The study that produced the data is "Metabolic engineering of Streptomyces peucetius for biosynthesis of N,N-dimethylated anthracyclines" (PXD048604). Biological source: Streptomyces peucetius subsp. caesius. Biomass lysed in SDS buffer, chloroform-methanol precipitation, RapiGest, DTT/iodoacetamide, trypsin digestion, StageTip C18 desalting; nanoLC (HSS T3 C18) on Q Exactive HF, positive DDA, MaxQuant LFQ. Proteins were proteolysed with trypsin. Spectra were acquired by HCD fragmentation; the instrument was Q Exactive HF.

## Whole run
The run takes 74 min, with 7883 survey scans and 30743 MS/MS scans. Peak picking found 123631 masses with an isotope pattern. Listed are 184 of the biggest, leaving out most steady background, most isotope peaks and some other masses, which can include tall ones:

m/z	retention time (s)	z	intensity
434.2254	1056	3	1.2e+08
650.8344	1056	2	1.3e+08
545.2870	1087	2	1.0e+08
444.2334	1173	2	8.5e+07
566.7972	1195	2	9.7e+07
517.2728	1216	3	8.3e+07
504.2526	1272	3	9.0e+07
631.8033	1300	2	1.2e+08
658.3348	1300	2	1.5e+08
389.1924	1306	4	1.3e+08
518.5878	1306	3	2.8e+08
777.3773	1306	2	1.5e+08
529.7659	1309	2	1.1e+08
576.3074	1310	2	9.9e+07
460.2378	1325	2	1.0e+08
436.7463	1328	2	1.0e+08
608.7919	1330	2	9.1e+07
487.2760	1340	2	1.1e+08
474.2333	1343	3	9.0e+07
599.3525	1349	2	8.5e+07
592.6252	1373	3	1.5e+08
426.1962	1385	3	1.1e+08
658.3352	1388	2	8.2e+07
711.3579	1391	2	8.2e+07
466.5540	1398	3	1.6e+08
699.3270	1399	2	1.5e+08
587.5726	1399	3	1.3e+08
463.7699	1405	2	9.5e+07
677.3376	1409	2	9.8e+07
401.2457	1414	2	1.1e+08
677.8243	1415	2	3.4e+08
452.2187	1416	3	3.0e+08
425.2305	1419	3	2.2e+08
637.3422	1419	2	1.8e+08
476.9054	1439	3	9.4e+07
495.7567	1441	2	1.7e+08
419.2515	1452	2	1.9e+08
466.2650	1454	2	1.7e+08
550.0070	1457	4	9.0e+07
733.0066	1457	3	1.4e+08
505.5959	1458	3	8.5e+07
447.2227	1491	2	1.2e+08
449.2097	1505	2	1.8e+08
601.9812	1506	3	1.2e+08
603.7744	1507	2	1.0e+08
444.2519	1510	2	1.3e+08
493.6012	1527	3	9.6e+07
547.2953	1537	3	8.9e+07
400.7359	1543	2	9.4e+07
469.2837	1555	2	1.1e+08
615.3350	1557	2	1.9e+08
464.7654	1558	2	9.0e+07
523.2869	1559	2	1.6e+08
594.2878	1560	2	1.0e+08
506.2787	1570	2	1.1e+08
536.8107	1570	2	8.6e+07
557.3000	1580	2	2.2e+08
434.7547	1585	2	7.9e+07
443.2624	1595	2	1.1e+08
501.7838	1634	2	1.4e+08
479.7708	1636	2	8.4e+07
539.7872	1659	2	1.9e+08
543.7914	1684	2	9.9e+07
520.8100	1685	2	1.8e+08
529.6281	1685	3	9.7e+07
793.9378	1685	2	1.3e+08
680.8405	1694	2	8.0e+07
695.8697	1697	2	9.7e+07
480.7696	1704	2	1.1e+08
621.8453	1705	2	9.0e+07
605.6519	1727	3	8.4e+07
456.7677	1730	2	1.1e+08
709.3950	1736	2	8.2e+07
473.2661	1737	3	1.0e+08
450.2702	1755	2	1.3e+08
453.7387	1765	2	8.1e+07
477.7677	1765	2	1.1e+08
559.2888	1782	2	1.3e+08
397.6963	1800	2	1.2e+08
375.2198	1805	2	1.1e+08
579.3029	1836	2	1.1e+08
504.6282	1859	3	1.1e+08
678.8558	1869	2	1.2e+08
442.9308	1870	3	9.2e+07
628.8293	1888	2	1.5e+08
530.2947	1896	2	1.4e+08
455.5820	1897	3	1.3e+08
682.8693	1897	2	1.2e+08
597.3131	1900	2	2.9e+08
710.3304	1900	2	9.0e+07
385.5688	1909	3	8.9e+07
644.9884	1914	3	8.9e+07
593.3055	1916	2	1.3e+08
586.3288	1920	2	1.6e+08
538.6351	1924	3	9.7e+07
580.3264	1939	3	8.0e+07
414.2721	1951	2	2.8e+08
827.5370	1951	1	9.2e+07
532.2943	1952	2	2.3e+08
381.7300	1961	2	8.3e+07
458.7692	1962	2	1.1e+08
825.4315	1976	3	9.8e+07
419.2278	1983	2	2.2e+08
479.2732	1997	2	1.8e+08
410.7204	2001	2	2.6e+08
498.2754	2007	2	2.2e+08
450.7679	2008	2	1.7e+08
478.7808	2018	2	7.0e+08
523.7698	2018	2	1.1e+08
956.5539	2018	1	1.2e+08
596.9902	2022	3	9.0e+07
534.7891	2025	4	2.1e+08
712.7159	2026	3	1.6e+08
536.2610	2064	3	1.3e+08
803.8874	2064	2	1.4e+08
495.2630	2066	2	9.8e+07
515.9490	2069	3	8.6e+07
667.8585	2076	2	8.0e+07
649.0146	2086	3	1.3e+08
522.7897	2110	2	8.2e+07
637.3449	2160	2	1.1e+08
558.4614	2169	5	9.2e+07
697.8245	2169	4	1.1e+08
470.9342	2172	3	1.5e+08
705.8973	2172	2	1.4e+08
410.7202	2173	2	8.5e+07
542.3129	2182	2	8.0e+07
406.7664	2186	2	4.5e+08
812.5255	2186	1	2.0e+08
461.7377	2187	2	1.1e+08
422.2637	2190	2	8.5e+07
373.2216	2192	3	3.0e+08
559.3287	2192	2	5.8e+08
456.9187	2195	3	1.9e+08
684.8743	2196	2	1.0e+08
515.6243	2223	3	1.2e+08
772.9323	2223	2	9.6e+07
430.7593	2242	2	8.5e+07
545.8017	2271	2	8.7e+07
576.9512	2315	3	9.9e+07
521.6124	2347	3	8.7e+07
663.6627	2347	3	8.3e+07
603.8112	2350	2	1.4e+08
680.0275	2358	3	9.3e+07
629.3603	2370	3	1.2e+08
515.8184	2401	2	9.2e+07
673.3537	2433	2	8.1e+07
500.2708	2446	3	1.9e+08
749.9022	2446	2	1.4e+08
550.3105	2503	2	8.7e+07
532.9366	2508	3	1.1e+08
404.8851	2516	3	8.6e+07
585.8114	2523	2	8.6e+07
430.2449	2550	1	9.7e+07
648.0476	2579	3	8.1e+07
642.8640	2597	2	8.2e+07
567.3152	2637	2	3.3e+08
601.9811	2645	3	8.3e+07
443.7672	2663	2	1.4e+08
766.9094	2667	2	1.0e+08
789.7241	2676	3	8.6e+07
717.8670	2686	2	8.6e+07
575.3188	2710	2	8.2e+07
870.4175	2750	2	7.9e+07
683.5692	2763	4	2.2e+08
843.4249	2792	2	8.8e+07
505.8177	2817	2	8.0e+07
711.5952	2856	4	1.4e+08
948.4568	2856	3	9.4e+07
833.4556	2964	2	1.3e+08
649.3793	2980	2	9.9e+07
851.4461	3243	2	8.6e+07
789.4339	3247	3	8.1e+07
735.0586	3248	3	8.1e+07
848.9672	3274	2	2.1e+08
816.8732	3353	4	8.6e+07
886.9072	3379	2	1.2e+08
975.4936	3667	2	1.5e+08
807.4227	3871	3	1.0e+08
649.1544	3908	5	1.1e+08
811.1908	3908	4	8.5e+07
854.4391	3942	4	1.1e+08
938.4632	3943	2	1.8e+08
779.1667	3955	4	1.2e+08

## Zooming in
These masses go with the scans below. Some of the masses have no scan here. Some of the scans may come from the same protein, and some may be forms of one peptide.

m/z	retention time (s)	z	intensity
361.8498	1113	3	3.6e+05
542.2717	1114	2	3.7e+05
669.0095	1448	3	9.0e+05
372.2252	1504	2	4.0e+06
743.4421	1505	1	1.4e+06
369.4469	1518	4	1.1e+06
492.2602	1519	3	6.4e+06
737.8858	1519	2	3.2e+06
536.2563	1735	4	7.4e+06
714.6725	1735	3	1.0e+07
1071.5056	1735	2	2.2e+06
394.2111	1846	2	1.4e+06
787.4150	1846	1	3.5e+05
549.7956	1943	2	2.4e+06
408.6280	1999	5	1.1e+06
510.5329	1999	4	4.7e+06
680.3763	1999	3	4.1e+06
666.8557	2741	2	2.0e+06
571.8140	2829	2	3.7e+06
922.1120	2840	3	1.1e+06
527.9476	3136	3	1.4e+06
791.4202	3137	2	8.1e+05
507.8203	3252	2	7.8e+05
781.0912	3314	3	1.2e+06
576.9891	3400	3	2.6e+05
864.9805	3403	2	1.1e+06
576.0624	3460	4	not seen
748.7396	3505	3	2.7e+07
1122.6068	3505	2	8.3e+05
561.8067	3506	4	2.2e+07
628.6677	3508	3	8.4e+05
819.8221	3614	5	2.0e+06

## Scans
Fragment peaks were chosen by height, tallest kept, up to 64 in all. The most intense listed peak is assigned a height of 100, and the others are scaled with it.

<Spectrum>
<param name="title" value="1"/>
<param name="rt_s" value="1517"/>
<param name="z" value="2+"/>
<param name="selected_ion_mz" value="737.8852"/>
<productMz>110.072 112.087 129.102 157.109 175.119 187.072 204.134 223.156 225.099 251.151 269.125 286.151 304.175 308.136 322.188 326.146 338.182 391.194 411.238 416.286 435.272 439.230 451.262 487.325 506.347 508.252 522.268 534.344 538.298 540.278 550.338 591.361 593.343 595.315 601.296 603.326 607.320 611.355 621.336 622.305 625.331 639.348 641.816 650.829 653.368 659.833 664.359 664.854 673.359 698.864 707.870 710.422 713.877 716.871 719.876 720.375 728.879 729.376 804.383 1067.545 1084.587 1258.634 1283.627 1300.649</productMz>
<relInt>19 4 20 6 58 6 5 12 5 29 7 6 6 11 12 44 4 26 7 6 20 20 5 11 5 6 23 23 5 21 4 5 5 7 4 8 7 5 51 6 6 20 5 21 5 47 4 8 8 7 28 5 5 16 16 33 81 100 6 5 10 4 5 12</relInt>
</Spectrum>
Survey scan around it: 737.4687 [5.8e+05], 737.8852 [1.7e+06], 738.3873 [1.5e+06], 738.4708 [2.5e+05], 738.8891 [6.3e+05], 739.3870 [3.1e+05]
Candidate: ERVSEVLRDSER (strong, 90%)
Fragment assignments: 112.087 (imm(R-17)); 157.109 (y1-18); 175.119 (y1); 269.125 (b2-17); 286.151 (b2); 391.194 (y3); 595.315 (y10^2+); 601.296 (b5); 650.829 (b11^2+); 664.359 (y11-18^2+); 664.854 (y11-17^2+); 673.359 (y11^2+); 728.879 (prec-18^2+); 729.376 (prec-17^2+); 1067.545 (b9-17); 1283.627 (b11-17); 1300.649 (b11)

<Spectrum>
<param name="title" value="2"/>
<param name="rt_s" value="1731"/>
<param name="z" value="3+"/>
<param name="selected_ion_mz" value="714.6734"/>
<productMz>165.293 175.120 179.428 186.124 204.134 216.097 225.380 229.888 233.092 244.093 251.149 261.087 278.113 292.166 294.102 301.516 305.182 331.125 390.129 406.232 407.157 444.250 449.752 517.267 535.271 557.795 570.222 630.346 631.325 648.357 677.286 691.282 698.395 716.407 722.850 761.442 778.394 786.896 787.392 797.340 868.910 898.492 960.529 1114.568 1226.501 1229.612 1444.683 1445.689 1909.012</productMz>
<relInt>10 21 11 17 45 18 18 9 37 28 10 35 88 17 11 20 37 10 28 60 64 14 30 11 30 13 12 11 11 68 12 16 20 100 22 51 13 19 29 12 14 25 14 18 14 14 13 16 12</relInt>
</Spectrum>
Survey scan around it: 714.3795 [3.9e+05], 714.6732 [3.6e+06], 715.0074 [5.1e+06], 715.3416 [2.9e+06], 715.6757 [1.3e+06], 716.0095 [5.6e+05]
Candidate: YNEYKSQDSEHLLETTGK (very strong, 99%)
Fragment assignments: 186.124 (y2-18); 204.134 (y2); 216.097 (int. SQ); 244.093 (int. NE); 251.149 (int. HL); 261.087 (b2-17); 278.113 (b2); 292.166 (int. YK); 305.182 (y3); 331.125 (int. SQD); 390.129 (b3-17); 406.232 (y4); 407.157 (b3); 449.752 (y8^2+); 517.267 (y5-18); 535.271 (y5); 557.795 (y10^2+); 570.222 (b4); 630.346 (y6-18); 631.325 (y6-17); 648.357 (y6); 691.282 (b11^2+); 722.850 (y13^2+); 761.442 (y7); 778.394 (y14-17^2+); 786.896 (y14^2+); 787.392 (y14^2+ isotope); 898.492 (y8); 1114.568 (y10); 1226.501 (b10-18); 1229.612 (y11); 1444.683 (y13); 1445.689 (y13 isotope)

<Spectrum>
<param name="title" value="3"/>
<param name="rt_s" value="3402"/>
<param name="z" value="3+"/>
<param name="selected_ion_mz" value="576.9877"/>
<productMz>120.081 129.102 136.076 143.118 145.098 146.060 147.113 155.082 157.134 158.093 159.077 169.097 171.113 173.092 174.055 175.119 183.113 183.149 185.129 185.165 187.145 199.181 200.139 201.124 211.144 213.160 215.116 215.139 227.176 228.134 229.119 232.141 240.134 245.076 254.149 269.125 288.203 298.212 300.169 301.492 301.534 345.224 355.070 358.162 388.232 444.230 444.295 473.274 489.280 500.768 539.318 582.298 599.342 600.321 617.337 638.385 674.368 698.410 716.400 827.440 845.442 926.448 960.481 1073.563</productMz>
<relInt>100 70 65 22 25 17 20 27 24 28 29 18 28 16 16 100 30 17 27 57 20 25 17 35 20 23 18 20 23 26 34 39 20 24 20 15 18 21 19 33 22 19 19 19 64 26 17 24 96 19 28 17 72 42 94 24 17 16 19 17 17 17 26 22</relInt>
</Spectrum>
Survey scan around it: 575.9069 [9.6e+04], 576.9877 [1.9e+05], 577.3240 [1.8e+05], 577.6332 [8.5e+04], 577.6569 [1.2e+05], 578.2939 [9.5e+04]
Candidate: ATGTLLVLDEVQTGVGR (very strong, 99%)
Fragment assignments: 145.098 (a2); 155.082 (b2-18); 158.093 (y1-17); 173.092 (b2); 175.119 (y1); 215.116 (y2-17); 232.141 (y2); 300.169 (y6-18^2+); 358.162 (int. LDE); 388.232 (y4); 489.280 (y5); 539.318 (b6-18); 617.337 (y6); 638.385 (b7-18); 716.400 (y7); 827.440 (y8-18); 845.442 (y8); 960.481 (y9); 1073.563 (y10)

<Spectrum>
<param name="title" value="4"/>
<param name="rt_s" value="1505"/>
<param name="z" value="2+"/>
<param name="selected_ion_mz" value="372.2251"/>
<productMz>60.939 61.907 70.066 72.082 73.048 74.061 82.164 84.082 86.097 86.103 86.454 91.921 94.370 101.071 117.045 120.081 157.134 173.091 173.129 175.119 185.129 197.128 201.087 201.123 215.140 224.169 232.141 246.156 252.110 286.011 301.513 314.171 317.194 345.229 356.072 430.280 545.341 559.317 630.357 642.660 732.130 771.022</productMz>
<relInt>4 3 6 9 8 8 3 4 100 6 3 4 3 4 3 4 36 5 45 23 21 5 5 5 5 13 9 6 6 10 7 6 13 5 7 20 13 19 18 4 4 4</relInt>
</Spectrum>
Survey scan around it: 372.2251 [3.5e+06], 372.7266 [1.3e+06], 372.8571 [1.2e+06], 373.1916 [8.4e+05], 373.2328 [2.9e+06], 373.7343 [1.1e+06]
Candidate: LAELAAR (very strong, 98%)
Fragment assignments: 86.097 (imm(L/I)); 157.134 (a2); 173.091 (int. AE-28); 175.119 (y1); 185.129 (b2); 201.087 (int. AE); 246.156 (y2); 314.171 (b3); 317.194 (y3); 430.280 (y4); 559.317 (y5); 630.357 (y6)

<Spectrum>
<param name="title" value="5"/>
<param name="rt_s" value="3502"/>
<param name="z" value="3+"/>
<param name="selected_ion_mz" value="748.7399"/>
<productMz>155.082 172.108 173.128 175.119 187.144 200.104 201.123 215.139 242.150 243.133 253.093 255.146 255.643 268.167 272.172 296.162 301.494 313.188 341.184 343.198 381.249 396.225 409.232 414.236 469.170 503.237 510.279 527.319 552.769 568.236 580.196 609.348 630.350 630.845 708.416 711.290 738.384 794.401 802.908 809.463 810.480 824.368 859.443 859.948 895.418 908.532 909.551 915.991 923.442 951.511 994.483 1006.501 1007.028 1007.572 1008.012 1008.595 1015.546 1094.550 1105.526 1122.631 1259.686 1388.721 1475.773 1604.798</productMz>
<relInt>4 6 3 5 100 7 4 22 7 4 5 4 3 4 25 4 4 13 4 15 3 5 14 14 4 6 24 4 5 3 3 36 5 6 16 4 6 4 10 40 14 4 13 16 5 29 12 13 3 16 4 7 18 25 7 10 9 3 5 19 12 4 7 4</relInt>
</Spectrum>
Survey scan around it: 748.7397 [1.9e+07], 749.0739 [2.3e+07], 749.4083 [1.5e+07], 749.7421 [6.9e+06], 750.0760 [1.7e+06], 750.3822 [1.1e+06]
Candidate: TLQALLESEHDVVTVVTHPR (very strong, 99%)
Fragment assignments: 172.108 (int. QA-28); 173.128 (int. VT-28); 175.119 (y1); 187.144 (a2); 200.104 (int. QA); 201.123 (int. VT); 215.139 (b2); 242.150 (int. LQ); 243.133 (int. LE); 253.093 (int. HD); 255.146 (y2-17); 255.643 (y4^2+); 272.172 (y2); 313.188 (int. LQA); 343.198 (b3); 396.225 (b4-18); 409.232 (y3); 414.236 (b4); 469.170 (int. SEHD); 510.279 (y4); 527.319 (b5); 609.348 (y5); 630.350 (y11^2+); 708.416 (y6); 738.384 (y13^2+); 802.908 (y14^2+); 809.463 (y7); 859.443 (y15^2+); 859.948 (y15^2+ isotope); 908.532 (y8); 915.991 (y16^2+); 951.511 (y17^2+); 1007.028 (y18-17^2+); 1015.546 (y18^2+); 1122.631 (y10); 1259.686 (y11); 1388.721 (y12); 1475.773 (y13); 1604.798 (y14)

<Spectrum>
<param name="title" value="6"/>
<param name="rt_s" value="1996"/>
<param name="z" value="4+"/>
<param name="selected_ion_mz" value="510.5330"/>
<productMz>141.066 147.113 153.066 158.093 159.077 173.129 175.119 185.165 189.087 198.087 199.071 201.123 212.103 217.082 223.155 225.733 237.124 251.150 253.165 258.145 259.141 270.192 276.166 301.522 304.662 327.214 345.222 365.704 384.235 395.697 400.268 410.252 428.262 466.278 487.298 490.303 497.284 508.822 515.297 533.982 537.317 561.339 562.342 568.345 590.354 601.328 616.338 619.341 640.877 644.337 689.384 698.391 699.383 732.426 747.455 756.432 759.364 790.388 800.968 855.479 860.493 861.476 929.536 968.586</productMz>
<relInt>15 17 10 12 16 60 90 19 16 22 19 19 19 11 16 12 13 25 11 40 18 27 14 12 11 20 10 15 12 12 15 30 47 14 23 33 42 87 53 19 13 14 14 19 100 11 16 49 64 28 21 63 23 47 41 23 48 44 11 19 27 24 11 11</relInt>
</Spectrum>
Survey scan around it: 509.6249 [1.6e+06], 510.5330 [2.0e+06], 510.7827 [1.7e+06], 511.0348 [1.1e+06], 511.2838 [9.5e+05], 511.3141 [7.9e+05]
Candidate: RIGTSEDTYIRPLAYKR (very strong, 99%)
Fragment assignments: 141.066 (int. GT-18); 158.093 (y1-17); 159.077 (int. GT); 175.119 (y1); 189.087 (int. TS); 199.071 (int. SE-18); 217.082 (int. SE); 253.165 (b2-17); 270.192 (b2); 327.214 (b3); 400.268 (a4); 410.252 (b4-18); 428.262 (b4); 466.278 (y3); 487.298 (a5); 497.284 (b5-18); 508.822 (y8^2+); 515.297 (b5); 537.317 (y4); 590.354 (y9^2+); 616.338 (a6); 640.877 (y10^2+); 644.337 (b6); 689.384 (y11-18^2+); 698.391 (y11^2+); 747.455 (y6); 759.364 (b7)

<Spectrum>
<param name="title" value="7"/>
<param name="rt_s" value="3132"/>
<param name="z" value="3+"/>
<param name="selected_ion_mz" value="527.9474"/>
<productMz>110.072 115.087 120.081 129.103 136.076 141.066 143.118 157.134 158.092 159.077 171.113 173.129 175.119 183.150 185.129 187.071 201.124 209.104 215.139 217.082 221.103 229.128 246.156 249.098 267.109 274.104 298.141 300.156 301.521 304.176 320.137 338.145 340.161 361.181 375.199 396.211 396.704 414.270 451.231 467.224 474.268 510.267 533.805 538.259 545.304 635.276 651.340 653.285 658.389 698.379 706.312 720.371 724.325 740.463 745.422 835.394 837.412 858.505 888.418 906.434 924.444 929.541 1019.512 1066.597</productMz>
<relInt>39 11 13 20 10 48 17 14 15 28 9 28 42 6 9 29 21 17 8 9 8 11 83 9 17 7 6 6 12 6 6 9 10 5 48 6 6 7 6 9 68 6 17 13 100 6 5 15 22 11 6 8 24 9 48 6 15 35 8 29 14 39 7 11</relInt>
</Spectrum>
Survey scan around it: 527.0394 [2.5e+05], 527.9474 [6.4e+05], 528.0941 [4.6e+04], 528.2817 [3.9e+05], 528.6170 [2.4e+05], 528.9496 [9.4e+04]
Candidate: ADSLEHALSLAVEAR (very strong, 99%)
Fragment assignments: 110.072 (imm(H)); 143.118 (int. AV-28); 157.134 (int. AL-28); 158.092 (y1-17); 159.077 (a2); 171.113 (int. AV); 173.129 (int. SL-28); 175.119 (y1); 185.129 (int. AL); 187.071 (b2); 201.124 (int. SL); 209.104 (int. HA); 229.128 (y2-17); 246.156 (y2); 249.098 (int. EH-18); 267.109 (int. EH); 274.104 (b3); 300.156 (int. AVE); 320.137 (int. EHA-18); 338.145 (int. EHA); 375.199 (y3); 451.231 (int. LEHA); 467.224 (int. SLEH); 474.268 (y4); 510.267 (b10-18^2+); 533.805 (y10^2+); 545.304 (y5); 635.276 (b6-18); 653.285 (b6); 658.389 (y6); 698.379 (y13^2+); 706.312 (b7-18); 724.325 (b7); 745.422 (y7); 837.412 (b8); 858.505 (y8); 906.434 (b9-18); 924.444 (b9); 929.541 (y9); 1019.512 (b10-18); 1066.597 (y10)

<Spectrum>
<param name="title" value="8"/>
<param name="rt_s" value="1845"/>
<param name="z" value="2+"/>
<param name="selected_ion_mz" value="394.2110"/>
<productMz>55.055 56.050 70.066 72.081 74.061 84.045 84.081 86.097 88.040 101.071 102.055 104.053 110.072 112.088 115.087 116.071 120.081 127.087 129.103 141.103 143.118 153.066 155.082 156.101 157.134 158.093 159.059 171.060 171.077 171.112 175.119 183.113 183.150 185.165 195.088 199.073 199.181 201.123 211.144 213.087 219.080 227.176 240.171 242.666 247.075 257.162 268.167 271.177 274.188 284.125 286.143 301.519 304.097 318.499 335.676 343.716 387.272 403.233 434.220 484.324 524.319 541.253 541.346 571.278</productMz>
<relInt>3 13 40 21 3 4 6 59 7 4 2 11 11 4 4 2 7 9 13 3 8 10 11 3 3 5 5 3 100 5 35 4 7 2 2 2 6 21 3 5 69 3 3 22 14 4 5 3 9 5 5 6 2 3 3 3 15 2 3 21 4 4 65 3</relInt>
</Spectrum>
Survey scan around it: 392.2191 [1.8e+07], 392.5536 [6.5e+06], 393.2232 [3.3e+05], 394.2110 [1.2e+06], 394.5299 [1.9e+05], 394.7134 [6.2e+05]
Candidate: DMGPIVR (very strong, 99%)
Fragment assignments: 70.066 (imm(P)); 72.081 (imm(V)); 86.097 (imm(L/I)); 88.040 (a1); 104.053 (imm(M)); 112.088 (imm(R-17)); 127.087 (int. GP-28); 155.082 (int. GP); 158.093 (y1-17); 175.119 (y1); 183.150 (int. PI-28); 211.144 (int. PI); 219.080 (a2); 242.666 (y4^2+); 247.075 (b2); 257.162 (y2-17); 268.167 (int. GPI); 271.177 (y5^2+); 274.188 (y2); 304.097 (b3); 387.272 (y3); 484.324 (y4); 524.319 (y5-17); 541.346 (y5)

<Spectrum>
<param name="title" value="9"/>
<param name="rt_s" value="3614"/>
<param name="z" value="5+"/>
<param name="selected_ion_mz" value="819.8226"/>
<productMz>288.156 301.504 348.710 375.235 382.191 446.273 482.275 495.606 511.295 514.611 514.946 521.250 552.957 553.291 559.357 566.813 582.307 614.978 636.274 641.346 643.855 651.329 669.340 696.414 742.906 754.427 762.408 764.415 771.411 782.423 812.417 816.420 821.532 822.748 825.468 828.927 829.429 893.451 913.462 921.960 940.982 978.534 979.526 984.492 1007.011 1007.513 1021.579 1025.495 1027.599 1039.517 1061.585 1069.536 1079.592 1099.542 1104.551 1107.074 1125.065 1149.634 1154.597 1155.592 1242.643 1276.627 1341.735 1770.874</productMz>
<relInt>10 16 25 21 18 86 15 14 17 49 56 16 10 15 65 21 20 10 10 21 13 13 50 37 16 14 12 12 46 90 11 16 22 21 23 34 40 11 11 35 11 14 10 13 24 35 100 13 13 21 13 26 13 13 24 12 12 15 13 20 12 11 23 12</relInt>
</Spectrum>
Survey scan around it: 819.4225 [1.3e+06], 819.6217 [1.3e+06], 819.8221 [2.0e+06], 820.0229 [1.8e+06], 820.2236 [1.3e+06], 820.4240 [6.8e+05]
Candidate: LSSLMHLPVTYVWTHDSIGLGEDGPTHQPVEHLASLR isolated at M+2 (very strong, 98%)
Fragment assignments: 288.156 (b3); 348.710 (y6^2+); 375.235 (y3); 382.191 (int. LMH); 446.273 (y4); 495.606 (y13^3+); 511.295 (y9^2+); 514.611 (y14^3+); 514.946 (y14^3+ isotope); 552.957 (y15^3+); 553.291 (y15^3+ isotope); 559.357 (y5); 566.813 (y10-17^2+); 614.978 (y17^3+); 641.346 (a6); 643.855 (y11^2+); 651.329 (b6-18); 669.340 (b6); 696.414 (y6); 742.906 (y13^2+); 754.427 (a7); 762.408 (y14-18^2+); 764.415 (b13^2+); 771.411 (y14^2+); 782.423 (b7); 825.468 (y7); 828.927 (y15^2+); 829.429 (y15^2+ isotope); 893.451 (y16^2+); 913.462 (y17-17^2+); 921.960 (y17^2+); 940.982 (b16^2+); 978.534 (b9); 984.492 (b17^2+); 1007.011 (y19^2+); 1007.513 (y19^2+ isotope); 1021.579 (y9); 1061.585 (b10-18); 1069.536 (b19^2+); 1079.592 (b10); 1104.551 (y30^3+); 1107.074 (y21^2+); 1149.634 (y10); 1154.597 (b21^2+); 1155.592 (y22-18^2+); 1242.643 (b11); 1276.627 (b23^2+); 1341.735 (b12)

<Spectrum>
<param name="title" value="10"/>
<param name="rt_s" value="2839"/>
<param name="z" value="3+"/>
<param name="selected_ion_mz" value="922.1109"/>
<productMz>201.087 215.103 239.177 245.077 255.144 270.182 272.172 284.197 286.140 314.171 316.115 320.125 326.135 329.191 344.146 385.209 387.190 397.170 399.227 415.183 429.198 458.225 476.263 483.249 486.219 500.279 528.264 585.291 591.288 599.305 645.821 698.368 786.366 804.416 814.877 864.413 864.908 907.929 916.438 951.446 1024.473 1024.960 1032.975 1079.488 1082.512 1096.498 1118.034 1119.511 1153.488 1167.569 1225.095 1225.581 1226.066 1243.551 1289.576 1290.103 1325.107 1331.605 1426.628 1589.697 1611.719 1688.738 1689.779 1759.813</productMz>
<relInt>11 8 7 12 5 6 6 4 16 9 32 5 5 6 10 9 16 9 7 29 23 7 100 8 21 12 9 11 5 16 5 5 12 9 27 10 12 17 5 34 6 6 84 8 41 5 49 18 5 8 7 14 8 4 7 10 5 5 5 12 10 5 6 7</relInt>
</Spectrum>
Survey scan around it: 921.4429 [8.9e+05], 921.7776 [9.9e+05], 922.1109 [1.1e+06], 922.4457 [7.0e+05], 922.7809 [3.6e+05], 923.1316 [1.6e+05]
Candidate: IAEDVAVYSSVGPNTYYEGRDFGPR isolated at M+2 (very strong, 99%)
Fragment assignments: 201.087 (int. AE); 215.103 (int. DV); 245.077 (int. ED); 255.144 (y2-17); 270.182 (int. VAV); 272.172 (y2); 286.140 (int. DVA); 314.171 (b3); 316.115 (int. AED); 320.125 (int. DFG); 326.135 (int. EDV-18); 329.191 (y3); 344.146 (int. EDV); 385.209 (int. DVAV); 415.183 (int. AEDV); 429.198 (b4); 458.225 (y8-18^2+); 476.263 (y4); 528.264 (b5); 591.288 (y5); 599.305 (b6); 698.368 (b7); 786.366 (y13^2+); 804.416 (y7); 814.877 (y14^2+); 864.413 (y15^2+); 864.908 (y15^2+ isotope); 907.929 (y16^2+); 916.438 (y8-17); 951.446 (y17^2+); 1024.473 (y18-17^2+); 1032.975 (y18^2+); 1079.488 (y9-17); 1082.512 (y19^2+); 1118.034 (y20^2+); 1167.569 (y21^2+); 1325.107 (y24^2+); 1611.719 (y14-17)

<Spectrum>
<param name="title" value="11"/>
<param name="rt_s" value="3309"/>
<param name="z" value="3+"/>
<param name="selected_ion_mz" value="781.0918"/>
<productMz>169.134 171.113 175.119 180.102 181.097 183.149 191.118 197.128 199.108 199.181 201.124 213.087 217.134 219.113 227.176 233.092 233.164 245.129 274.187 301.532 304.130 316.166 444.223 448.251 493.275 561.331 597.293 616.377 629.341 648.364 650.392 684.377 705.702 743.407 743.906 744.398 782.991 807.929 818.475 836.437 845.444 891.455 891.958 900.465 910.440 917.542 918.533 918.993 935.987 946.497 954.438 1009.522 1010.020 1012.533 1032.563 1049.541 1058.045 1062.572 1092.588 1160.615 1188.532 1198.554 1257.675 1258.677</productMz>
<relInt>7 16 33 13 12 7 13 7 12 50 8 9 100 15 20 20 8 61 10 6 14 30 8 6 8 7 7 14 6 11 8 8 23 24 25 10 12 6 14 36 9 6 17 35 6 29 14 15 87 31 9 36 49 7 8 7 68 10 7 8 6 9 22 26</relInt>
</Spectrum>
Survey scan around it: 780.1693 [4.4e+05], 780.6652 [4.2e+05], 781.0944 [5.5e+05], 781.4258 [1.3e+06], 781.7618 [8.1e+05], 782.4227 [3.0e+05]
Candidate: LLPFAQGEARPEDVGLSLATTR (very strong, 99%)
Fragment assignments: 171.113 (int. GL); 175.119 (y1); 191.118 (int. FA-28); 199.181 (a2); 201.124 (int. LS); 217.134 (int. PF-28); 219.113 (int. FA); 227.176 (b2); 245.129 (int. PF); 316.166 (int. PFA); 444.223 (int. PFAQ); 448.251 (y4); 561.331 (y5); 648.364 (y6); 705.702 (y20^3+); 743.407 (y14^2+); 743.906 (y14^2+ isotope); 807.929 (y15^2+); 818.475 (y8); 836.437 (y16^2+); 891.455 (y17-18^2+); 891.958 (y17-17^2+); 900.465 (y17^2+); 917.542 (y9); 935.987 (y18^2+); 1009.522 (y19^2+); 1010.020 (y19^2+ isotope); 1032.563 (y10); 1049.541 (y20-17^2+); 1058.045 (y20^2+); 1258.677 (y12)

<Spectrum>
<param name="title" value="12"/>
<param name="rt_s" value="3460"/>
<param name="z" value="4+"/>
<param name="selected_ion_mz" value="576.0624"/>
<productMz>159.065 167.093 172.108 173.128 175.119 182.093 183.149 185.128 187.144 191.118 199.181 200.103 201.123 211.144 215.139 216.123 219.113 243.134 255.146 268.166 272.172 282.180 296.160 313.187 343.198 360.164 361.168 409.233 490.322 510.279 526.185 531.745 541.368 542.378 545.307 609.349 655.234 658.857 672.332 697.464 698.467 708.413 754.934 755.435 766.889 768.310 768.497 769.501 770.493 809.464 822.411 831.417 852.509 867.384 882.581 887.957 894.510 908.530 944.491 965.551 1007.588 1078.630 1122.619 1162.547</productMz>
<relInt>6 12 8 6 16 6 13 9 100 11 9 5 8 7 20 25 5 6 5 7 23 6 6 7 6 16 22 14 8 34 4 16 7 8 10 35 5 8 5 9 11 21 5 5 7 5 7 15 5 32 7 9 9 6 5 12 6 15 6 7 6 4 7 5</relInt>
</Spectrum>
Compared with scan 5, this peptide measures about 57.02 Da heavier. Shared peaks include scan 5's y2, y3, y4, y5, y6, y7, y8 and y10. Moved by the same mass, divided by the ion's charge: that scan's y11^2+ to 658.857, y13^2+ to 766.889, y14^2+ to 831.417, y15^2+ to 887.957, y16^2+ to 944.491.
Candidate: TLQALLESEH(cam)DVVTVVTHPR (moderate, 80%)
Fragment assignments: 172.108 (int. QA-28); 173.128 (int. VT-28); 175.119 (y1); 185.128 (int. AL); 187.144 (a2); 200.103 (int. QA); 201.123 (int. VT); 215.139 (b2); 243.134 (int. LE); 255.146 (y2-17); 272.172 (y2); 313.187 (int. LQA); 343.198 (b3); 409.233 (y3); 510.279 (y4); 526.185 (int. SEH(cam)D); 609.349 (y5); 658.857 (y11^2+); 708.413 (y6); 766.889 (y13^2+); 809.464 (y7); 822.411 (y14-18^2+); 831.417 (y14^2+); 887.957 (y15^2+); 908.530 (y8); 944.491 (y16^2+); 1122.619 (y10)

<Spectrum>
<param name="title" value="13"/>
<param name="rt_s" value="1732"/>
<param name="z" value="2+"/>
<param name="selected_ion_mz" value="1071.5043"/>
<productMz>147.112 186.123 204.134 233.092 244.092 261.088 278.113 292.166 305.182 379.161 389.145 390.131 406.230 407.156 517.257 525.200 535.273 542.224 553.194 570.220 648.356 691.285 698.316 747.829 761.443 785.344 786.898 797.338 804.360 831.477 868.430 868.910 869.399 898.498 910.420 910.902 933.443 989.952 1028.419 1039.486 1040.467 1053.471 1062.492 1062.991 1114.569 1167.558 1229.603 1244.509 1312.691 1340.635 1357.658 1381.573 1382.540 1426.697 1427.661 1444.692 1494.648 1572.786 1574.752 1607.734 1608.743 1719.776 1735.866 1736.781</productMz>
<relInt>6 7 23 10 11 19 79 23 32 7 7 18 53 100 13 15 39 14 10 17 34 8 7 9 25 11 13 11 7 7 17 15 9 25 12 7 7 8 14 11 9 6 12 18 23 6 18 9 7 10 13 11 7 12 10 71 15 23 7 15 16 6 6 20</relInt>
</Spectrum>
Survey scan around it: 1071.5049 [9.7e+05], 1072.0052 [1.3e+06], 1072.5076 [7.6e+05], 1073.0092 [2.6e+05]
Same neutral mass as scan 2, at another charge and at about the same time. The peaks in common include that scan's y5, y6, y7, y8, y10, y11, y13 and y14^2+.
Candidate: YNEYKSQDSEHLLETTGK (very strong, 99%)
Fragment assignments: 147.112 (y1); 186.123 (y2-18); 204.134 (y2); 244.092 (int. NE); 261.088 (b2-17); 278.113 (b2); 292.166 (int. YK); 305.182 (y3); 379.161 (a3); 389.145 (b3-18); 390.131 (b3-17); 406.230 (y4); 407.156 (b3); 517.257 (y5-18); 535.273 (y5); 542.224 (a4); 553.194 (b4-17); 570.220 (b4); 648.356 (y6); 691.285 (b11^2+); 698.316 (b5); 747.829 (b12^2+); 761.443 (y7); 785.344 (b6); 786.898 (y14^2+); 868.430 (y15^2+); 898.498 (y8); 910.420 (b15-18^2+); 910.902 (b15-17^2+); 1062.492 (prec-18^2+); 1062.991 (prec-17^2+); 1114.569 (y10); 1229.603 (y11); 1244.509 (b10); 1340.635 (y12-17); 1357.658 (y12); 1381.573 (b11); 1427.661 (y13-17); 1444.692 (y13); 1494.648 (b12); 1572.786 (y14); 1607.734 (b13); 1608.743 (b13 isotope); 1735.866 (y15); 1736.781 (b14)

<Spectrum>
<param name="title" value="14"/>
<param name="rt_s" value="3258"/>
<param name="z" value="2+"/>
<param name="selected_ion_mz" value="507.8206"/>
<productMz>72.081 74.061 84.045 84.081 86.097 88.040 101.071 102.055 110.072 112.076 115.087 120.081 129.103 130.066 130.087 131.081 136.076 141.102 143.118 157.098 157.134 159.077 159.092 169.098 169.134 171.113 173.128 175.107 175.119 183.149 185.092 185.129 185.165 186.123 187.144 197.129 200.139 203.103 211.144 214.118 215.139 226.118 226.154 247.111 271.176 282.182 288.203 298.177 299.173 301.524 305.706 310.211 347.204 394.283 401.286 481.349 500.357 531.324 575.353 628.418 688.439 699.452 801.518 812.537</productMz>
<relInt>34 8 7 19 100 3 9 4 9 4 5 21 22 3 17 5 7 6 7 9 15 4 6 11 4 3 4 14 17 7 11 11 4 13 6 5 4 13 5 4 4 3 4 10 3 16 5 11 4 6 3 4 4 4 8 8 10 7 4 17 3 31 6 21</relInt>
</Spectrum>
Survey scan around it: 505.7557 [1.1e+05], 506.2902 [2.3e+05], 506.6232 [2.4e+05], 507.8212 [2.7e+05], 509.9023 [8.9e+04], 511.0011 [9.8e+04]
Candidate: TTLAQVLLR (very strong, 99%)
Fragment assignments: 72.081 (imm(V)); 74.061 (a1); 84.045 (imm(Q-17)); 86.097 (imm(L/I)); 101.071 (imm(Q)); 157.134 (int. LA-28); 175.107 (a2); 175.119 (y1); 185.092 (b2-18); 185.129 (int. LA); 187.144 (int. TL-28); 197.129 (int. TL-18); 203.103 (b2); 215.139 (int. TL); 271.176 (y2-17); 288.203 (y2); 298.177 (b3-18); 299.173 (int. AQV); 401.286 (y3); 500.357 (y4); 628.418 (y5); 699.452 (y6); 812.537 (y7)

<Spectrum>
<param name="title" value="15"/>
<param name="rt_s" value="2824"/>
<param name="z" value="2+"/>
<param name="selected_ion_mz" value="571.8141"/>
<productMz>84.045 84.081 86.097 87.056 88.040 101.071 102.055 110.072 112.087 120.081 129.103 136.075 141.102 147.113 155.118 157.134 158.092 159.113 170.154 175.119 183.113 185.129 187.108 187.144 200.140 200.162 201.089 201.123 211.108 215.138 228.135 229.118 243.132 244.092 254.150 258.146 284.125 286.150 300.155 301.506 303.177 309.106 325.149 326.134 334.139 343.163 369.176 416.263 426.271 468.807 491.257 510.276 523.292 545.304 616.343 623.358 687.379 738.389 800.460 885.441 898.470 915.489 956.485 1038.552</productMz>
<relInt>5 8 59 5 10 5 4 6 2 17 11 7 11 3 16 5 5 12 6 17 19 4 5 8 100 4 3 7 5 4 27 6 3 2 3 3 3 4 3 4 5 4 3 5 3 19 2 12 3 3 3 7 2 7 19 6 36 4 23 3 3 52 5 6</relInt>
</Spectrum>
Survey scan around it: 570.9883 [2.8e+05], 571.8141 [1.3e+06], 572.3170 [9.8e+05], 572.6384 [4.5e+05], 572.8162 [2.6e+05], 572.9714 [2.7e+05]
Candidate: NIDLAAELGAR (very strong, 99%)
Fragment assignments: 84.045 (imm(E-18)); 86.097 (imm(L/I)); 87.056 (a1); 88.040 (imm(D)); 102.055 (imm(E)); 112.087 (imm(R-17)); 157.134 (int. LA-28); 158.092 (y1-17); 175.119 (y1); 185.129 (int. LA); 200.140 (a2); 201.089 (int. AE); 201.123 (int. ID-28); 211.108 (b2-17); 215.138 (int. EL-28); 228.135 (b2); 229.118 (int. ID); 243.132 (int. EL); 286.150 (y3-17); 300.155 (int. DLA); 303.177 (y3); 325.149 (b3-18); 326.134 (b3-17); 343.163 (b3); 416.263 (y4); 545.304 (y5); 616.343 (y6); 687.379 (y7); 800.460 (y8); 898.470 (y9-17); 915.489 (y9)

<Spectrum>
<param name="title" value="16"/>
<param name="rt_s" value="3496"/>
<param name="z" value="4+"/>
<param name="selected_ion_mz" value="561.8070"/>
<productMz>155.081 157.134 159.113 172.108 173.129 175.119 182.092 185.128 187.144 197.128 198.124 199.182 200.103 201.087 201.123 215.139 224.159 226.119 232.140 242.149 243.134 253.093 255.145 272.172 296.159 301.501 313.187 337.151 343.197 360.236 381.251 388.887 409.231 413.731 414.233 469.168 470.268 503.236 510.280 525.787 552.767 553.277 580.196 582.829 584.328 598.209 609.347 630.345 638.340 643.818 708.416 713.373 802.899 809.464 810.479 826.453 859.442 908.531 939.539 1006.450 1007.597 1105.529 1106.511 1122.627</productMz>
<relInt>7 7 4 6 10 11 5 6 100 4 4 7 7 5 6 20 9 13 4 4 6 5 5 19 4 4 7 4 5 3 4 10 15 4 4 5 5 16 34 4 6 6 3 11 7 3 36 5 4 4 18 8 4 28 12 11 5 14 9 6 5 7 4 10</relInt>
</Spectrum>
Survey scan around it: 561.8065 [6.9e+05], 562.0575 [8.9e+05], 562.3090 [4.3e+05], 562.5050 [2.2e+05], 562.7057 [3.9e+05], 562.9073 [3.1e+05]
The same neutral mass as scan 5, in a different charge state and at about the same time. Shared peaks include scan 5's y5, y6, y7, y8, y10, y11^2+, y14^2+ and y15^2+.
Candidate: TLQALLESEHDVVTVVTHPR (very strong, 99%)
Fragment assignments: 157.134 (int. AL-28); 172.108 (int. QA-28); 173.129 (int. VT-28); 175.119 (y1); 185.128 (int. AL); 187.144 (a2); 197.128 (b2-18); 200.103 (int. QA); 201.123 (int. VT); 215.139 (b2); 242.149 (int. LQ); 243.134 (int. LE); 253.093 (int. HD); 255.145 (y2-17); 272.172 (y2); 313.187 (int. LQA); 343.197 (b3); 409.231 (y3); 414.233 (b4); 469.168 (int. SEHD); 510.280 (y4); 553.277 (b10-17^2+); 609.347 (y5); 630.345 (y11^2+); 708.416 (y6); 802.899 (y14^2+); 809.464 (y7); 859.442 (y15^2+); 908.531 (y8); 1007.597 (y9); 1122.627 (y10)

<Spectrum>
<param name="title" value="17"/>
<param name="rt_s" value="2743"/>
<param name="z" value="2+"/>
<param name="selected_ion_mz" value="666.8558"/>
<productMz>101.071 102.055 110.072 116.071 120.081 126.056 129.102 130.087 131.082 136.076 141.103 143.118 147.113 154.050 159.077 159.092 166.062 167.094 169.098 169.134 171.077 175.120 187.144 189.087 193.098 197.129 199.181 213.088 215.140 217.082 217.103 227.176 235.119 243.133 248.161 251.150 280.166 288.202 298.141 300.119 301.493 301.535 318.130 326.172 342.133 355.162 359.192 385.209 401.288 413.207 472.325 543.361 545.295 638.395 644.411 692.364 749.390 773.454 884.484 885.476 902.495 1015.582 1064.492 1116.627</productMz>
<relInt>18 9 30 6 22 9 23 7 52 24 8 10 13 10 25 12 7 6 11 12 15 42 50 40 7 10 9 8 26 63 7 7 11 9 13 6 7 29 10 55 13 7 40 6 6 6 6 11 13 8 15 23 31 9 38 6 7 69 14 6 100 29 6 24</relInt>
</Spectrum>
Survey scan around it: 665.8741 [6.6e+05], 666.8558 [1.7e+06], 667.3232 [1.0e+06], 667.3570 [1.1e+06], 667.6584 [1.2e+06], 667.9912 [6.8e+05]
Candidate: SETLEETAALIR (very strong, 99%)
Fragment assignments: 102.055 (imm(E)); 175.120 (y1); 187.144 (int. TL-28); 189.087 (a2); 197.129 (int. TL-18); 199.181 (int. LI-28); 215.140 (int. TL); 217.082 (b2); 227.176 (int. LI); 243.133 (int. LE); 288.202 (y2); 300.119 (b3-18); 318.130 (b3); 401.288 (y3); 413.207 (b4-18); 472.325 (y4); 543.361 (y5); 644.411 (y6); 773.454 (y7); 884.484 (y8-18); 885.476 (y8-17); 902.495 (y8); 1015.582 (y9); 1116.627 (y10)

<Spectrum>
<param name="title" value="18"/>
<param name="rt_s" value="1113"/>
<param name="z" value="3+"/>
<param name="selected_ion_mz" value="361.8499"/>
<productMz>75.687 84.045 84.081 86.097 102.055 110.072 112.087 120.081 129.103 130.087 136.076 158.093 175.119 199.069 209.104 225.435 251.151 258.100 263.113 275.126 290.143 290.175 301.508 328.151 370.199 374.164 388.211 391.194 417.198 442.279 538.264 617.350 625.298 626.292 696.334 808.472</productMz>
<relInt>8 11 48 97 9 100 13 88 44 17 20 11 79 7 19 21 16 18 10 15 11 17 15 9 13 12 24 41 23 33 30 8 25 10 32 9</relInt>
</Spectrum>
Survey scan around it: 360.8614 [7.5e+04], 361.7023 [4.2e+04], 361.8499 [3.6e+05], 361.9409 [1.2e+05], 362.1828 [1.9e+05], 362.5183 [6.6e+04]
Candidate: LHHASFTDR (very strong, 99%)
Fragment assignments: 86.097 (imm(L/I)); 110.072 (imm(H)); 112.087 (imm(R-17)); 120.081 (imm(F)); 158.093 (y1-17); 175.119 (y1); 209.104 (int. HA); 251.151 (b2); 275.126 (int. HH); 290.143 (y2); 370.199 (b3-18); 374.164 (y3-17); 388.211 (b3); 391.194 (y3); 417.198 (y7^2+); 538.264 (y4); 625.298 (y5); 696.334 (y6)

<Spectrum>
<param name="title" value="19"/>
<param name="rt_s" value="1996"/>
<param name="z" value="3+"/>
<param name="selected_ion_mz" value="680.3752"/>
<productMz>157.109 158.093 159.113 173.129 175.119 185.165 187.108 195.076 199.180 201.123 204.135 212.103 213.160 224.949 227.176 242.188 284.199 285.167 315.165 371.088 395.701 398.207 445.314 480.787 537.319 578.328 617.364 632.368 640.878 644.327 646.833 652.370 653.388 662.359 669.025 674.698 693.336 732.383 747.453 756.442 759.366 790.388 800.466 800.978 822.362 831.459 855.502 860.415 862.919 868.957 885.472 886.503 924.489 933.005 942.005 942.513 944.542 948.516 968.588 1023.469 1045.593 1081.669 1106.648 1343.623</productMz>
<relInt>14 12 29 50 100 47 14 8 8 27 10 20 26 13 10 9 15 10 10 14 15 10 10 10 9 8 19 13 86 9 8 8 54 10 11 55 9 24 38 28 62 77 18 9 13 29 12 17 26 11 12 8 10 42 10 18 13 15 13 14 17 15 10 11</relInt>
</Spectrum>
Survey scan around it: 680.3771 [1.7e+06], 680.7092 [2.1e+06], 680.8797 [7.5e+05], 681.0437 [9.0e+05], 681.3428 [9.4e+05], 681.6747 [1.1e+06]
The same neutral mass as scan 6, in a different charge state and at about the same time. Shared peaks include that scan's b6, b7, y1, y4, y6 and y10^2+.
Candidate: RIGTSEDTYIRPLAYKR (very strong, 99%)
Fragment assignments: 157.109 (y1-18); 158.093 (y1-17); 175.119 (y1); 537.319 (y4); 632.368 (y10-17^2+); 640.878 (y10^2+); 644.327 (b6); 646.833 (b11^2+); 674.698 (prec-17^3+); 747.453 (y6); 759.366 (b7); 860.415 (b8); 868.957 (b15^2+); 885.472 (y15^2+); 924.489 (b16-17^2+); 933.005 (b16^2+); 942.005 (y16^2+); 942.513 (y16^2+ isotope); 1023.469 (b9)

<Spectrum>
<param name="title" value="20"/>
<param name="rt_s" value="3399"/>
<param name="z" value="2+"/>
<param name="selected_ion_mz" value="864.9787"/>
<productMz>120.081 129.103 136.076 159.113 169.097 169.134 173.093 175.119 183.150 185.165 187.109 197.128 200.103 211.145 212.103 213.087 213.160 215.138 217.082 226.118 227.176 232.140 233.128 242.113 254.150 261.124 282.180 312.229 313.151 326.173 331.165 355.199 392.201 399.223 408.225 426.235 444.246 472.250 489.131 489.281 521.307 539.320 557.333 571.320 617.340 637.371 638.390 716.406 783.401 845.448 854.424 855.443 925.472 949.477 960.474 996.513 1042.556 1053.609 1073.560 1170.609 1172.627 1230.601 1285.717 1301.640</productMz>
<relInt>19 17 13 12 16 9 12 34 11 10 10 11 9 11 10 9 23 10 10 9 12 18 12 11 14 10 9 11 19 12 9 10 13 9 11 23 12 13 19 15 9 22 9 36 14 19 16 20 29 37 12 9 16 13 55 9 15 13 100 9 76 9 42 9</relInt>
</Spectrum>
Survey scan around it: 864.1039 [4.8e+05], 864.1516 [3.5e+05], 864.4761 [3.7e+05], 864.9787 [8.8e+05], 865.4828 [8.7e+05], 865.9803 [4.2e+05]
The same neutral mass as scan 3, in a different charge state and at about the same time. Recurring here: that scan's y1, y2, y5, y6, y7, y8, y9 and y10.
Candidate: ATGTLLVLDEVQTGVGR (very strong, 99%)
Fragment assignments: 173.093 (b2); 175.119 (y1); 185.165 (int. LV-28); 197.128 (int. TL-18); 212.103 (b3-18); 213.160 (int. LV); 215.138 (int. TL); 227.176 (int. LL); 232.140 (y2); 313.151 (b4-18); 331.165 (b4); 426.235 (b5-18); 444.246 (b5); 472.250 (y5-17); 489.281 (y5); 539.320 (b6-18); 557.333 (b6); 617.340 (y6); 638.390 (b7-18); 716.406 (y7); 845.448 (y8); 960.474 (y9); 1073.560 (y10); 1172.627 (y11); 1285.717 (y12)
Likely also present: APLFAALDDEQAAELR [z=2] - 169.097 (b2); 282.180 (b3); 571.320 (b6); 1230.601 (y11); 1301.640 (y12)

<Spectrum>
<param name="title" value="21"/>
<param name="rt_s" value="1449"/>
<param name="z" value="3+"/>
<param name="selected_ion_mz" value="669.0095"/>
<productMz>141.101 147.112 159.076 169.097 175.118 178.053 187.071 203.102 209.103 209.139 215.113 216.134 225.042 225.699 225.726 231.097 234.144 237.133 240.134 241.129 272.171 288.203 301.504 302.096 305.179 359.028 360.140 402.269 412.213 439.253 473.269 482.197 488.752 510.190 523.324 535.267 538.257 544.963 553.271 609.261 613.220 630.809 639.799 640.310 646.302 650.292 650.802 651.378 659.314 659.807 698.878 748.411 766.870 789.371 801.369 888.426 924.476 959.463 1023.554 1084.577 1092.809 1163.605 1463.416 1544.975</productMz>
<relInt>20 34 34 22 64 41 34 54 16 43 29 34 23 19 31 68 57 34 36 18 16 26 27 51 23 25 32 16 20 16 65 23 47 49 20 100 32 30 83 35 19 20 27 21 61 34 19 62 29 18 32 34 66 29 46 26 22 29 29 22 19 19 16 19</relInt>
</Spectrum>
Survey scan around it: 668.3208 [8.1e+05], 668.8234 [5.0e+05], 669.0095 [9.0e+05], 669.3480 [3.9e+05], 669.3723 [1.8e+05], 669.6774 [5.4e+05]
Candidate: DADAHVTAQAAREPVPAASK (strong, 90%)
Fragment assignments: 147.112 (y1); 159.076 (a2); 187.071 (b2); 216.134 (y2-18); 234.144 (y2); 240.134 (int. PAA); 302.096 (b3); 305.179 (y3); 473.269 (y5); 482.197 (a5); 510.190 (b5); 609.261 (b6); 651.378 (y7-18); 659.807 (b13-18^2+); 698.878 (y14^2+); 748.411 (y15^2+); 766.870 (b15^2+)

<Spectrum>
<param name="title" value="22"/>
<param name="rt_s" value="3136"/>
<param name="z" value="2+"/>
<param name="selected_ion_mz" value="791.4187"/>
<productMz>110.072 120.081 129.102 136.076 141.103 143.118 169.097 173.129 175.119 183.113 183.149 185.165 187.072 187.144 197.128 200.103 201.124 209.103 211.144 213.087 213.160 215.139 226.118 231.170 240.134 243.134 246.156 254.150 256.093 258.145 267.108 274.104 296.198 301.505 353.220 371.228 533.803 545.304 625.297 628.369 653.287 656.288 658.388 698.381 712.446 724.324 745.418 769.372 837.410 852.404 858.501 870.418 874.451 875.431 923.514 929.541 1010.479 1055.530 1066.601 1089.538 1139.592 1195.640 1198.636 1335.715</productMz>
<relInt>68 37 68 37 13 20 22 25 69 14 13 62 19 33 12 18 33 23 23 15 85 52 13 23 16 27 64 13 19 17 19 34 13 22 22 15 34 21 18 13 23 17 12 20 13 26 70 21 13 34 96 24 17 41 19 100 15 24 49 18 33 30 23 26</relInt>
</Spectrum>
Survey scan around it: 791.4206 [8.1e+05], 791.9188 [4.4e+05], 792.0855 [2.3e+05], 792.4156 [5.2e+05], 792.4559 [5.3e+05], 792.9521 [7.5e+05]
The same neutral mass as scan 7, at another charge and at about the same time. Shared peaks include that scan's y5, y6, y7, y8, y9, y10, y10^2+ and y13^2+.
Candidate: ADSLEHALSLAVEAR (very strong, 99%)
Fragment assignments: 110.072 (imm(H)); 175.119 (y1); 187.072 (b2); 246.156 (y2); 256.093 (b3-18); 274.104 (b3); 371.228 (int. SLAV); 533.803 (y10^2+); 545.304 (y5); 625.297 (a6); 653.287 (b6); 658.388 (y6); 698.381 (y13^2+); 724.324 (b7); 745.418 (y7); 837.410 (b8); 858.501 (y8); 929.541 (y9); 1066.601 (y10); 1195.640 (y11)

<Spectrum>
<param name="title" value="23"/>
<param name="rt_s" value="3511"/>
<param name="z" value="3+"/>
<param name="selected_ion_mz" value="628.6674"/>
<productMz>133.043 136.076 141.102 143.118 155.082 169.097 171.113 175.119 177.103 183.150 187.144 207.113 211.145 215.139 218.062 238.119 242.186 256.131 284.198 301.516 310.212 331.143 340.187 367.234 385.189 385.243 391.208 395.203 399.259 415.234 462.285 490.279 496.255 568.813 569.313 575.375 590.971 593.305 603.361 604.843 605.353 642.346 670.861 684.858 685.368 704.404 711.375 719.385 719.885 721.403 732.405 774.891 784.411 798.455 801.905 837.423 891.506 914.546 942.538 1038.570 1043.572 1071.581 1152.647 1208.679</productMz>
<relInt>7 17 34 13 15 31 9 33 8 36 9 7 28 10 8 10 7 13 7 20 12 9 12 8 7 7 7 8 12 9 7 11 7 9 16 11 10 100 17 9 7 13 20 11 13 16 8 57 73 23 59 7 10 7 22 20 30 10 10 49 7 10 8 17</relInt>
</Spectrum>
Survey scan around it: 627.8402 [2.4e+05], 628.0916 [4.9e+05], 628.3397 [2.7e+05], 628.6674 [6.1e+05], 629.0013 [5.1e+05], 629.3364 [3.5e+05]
Candidate: IPASFC(cam)GIFGLKPTYGR (very strong, 99%)
Fragment assignments: 133.043 (imm(C(cam))); 136.076 (imm(Y)); 175.119 (y1); 183.150 (a2); 211.145 (b2); 238.119 (int. PAS-18); 256.131 (int. PAS); 331.143 (int. C(cam)GI); 395.203 (y3); 496.255 (y4); 590.971 (y16^3+); 593.305 (y5); 604.843 (y11^2+); 684.858 (y12^2+); 721.403 (y6); 801.905 (y14^2+); 837.423 (y15^2+); 891.506 (y8); 1038.570 (y9); 1208.679 (y11)
Likely also present: SRFVIEPLEPGFGYTLGNSLRR [z=4] - 391.208 (b3); 490.279 (b4); 603.361 (b5); 732.405 (b6); 942.538 (b8); 1071.581 (b9)

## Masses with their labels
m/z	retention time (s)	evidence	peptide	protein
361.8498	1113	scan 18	LHHASFTDR	nadK
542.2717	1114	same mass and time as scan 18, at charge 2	LHHASFTDR	nadK
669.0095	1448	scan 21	DADAHVTAQAAREPVPAASK	-
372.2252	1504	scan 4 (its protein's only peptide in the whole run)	LAELAAR	Aromatic amino acid transaminase (A0ABY6HZF2) (rests on one peptide)
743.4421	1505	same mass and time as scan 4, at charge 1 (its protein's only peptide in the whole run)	LAELAAR	Aromatic amino acid transaminase (A0ABY6HZF2) (rests on one peptide)
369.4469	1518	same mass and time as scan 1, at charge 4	ERVSEVLRDSER	-
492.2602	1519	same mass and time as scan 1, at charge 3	ERVSEVLRDSER	-
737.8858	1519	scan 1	ERVSEVLRDSER	-
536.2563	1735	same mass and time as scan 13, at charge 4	YNEYKSQDSEHLLETTGK	-
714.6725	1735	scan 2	YNEYKSQDSEHLLETTGK	-
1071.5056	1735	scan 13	YNEYKSQDSEHLLETTGK	-
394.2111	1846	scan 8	DMGPIVR	-
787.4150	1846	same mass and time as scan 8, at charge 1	DMGPIVR	-
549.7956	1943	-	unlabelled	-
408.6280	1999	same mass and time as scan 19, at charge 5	RIGTSEDTYIRPLAYKR	-
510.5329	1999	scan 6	RIGTSEDTYIRPLAYKR	-
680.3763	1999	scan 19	RIGTSEDTYIRPLAYKR	-
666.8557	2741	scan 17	SETLEETAALIR	-
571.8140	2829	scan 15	NIDLAAELGAR	-
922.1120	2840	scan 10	IAEDVAVYSSVGPNTYYEGRDFGPR isolated at M+2	-
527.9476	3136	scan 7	ADSLEHALSLAVEAR	-
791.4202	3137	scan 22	ADSLEHALSLAVEAR	-
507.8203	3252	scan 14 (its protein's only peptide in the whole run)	TTLAQVLLR	cydD (rests on one peptide)
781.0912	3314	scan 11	LLPFAQGEARPEDVGLSLATTR	-
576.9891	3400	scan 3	ATGTLLVLDEVQTGVGR	-
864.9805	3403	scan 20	ATGTLLVLDEVQTGVGR	-
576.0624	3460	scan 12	TLQALLESEH(cam)DVVTVVTHPR (uncertain)	-
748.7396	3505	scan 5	TLQALLESEHDVVTVVTHPR	-
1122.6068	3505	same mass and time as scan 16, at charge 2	TLQALLESEHDVVTVVTHPR	-
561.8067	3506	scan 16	TLQALLESEHDVVTVVTHPR	-
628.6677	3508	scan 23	IPASFC(cam)GIFGLKPTYGR	-
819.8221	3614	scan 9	LSSLMHLPVTYVWTHDSIGLGEDGPTHQPVEHLASLR isolated at M+2	-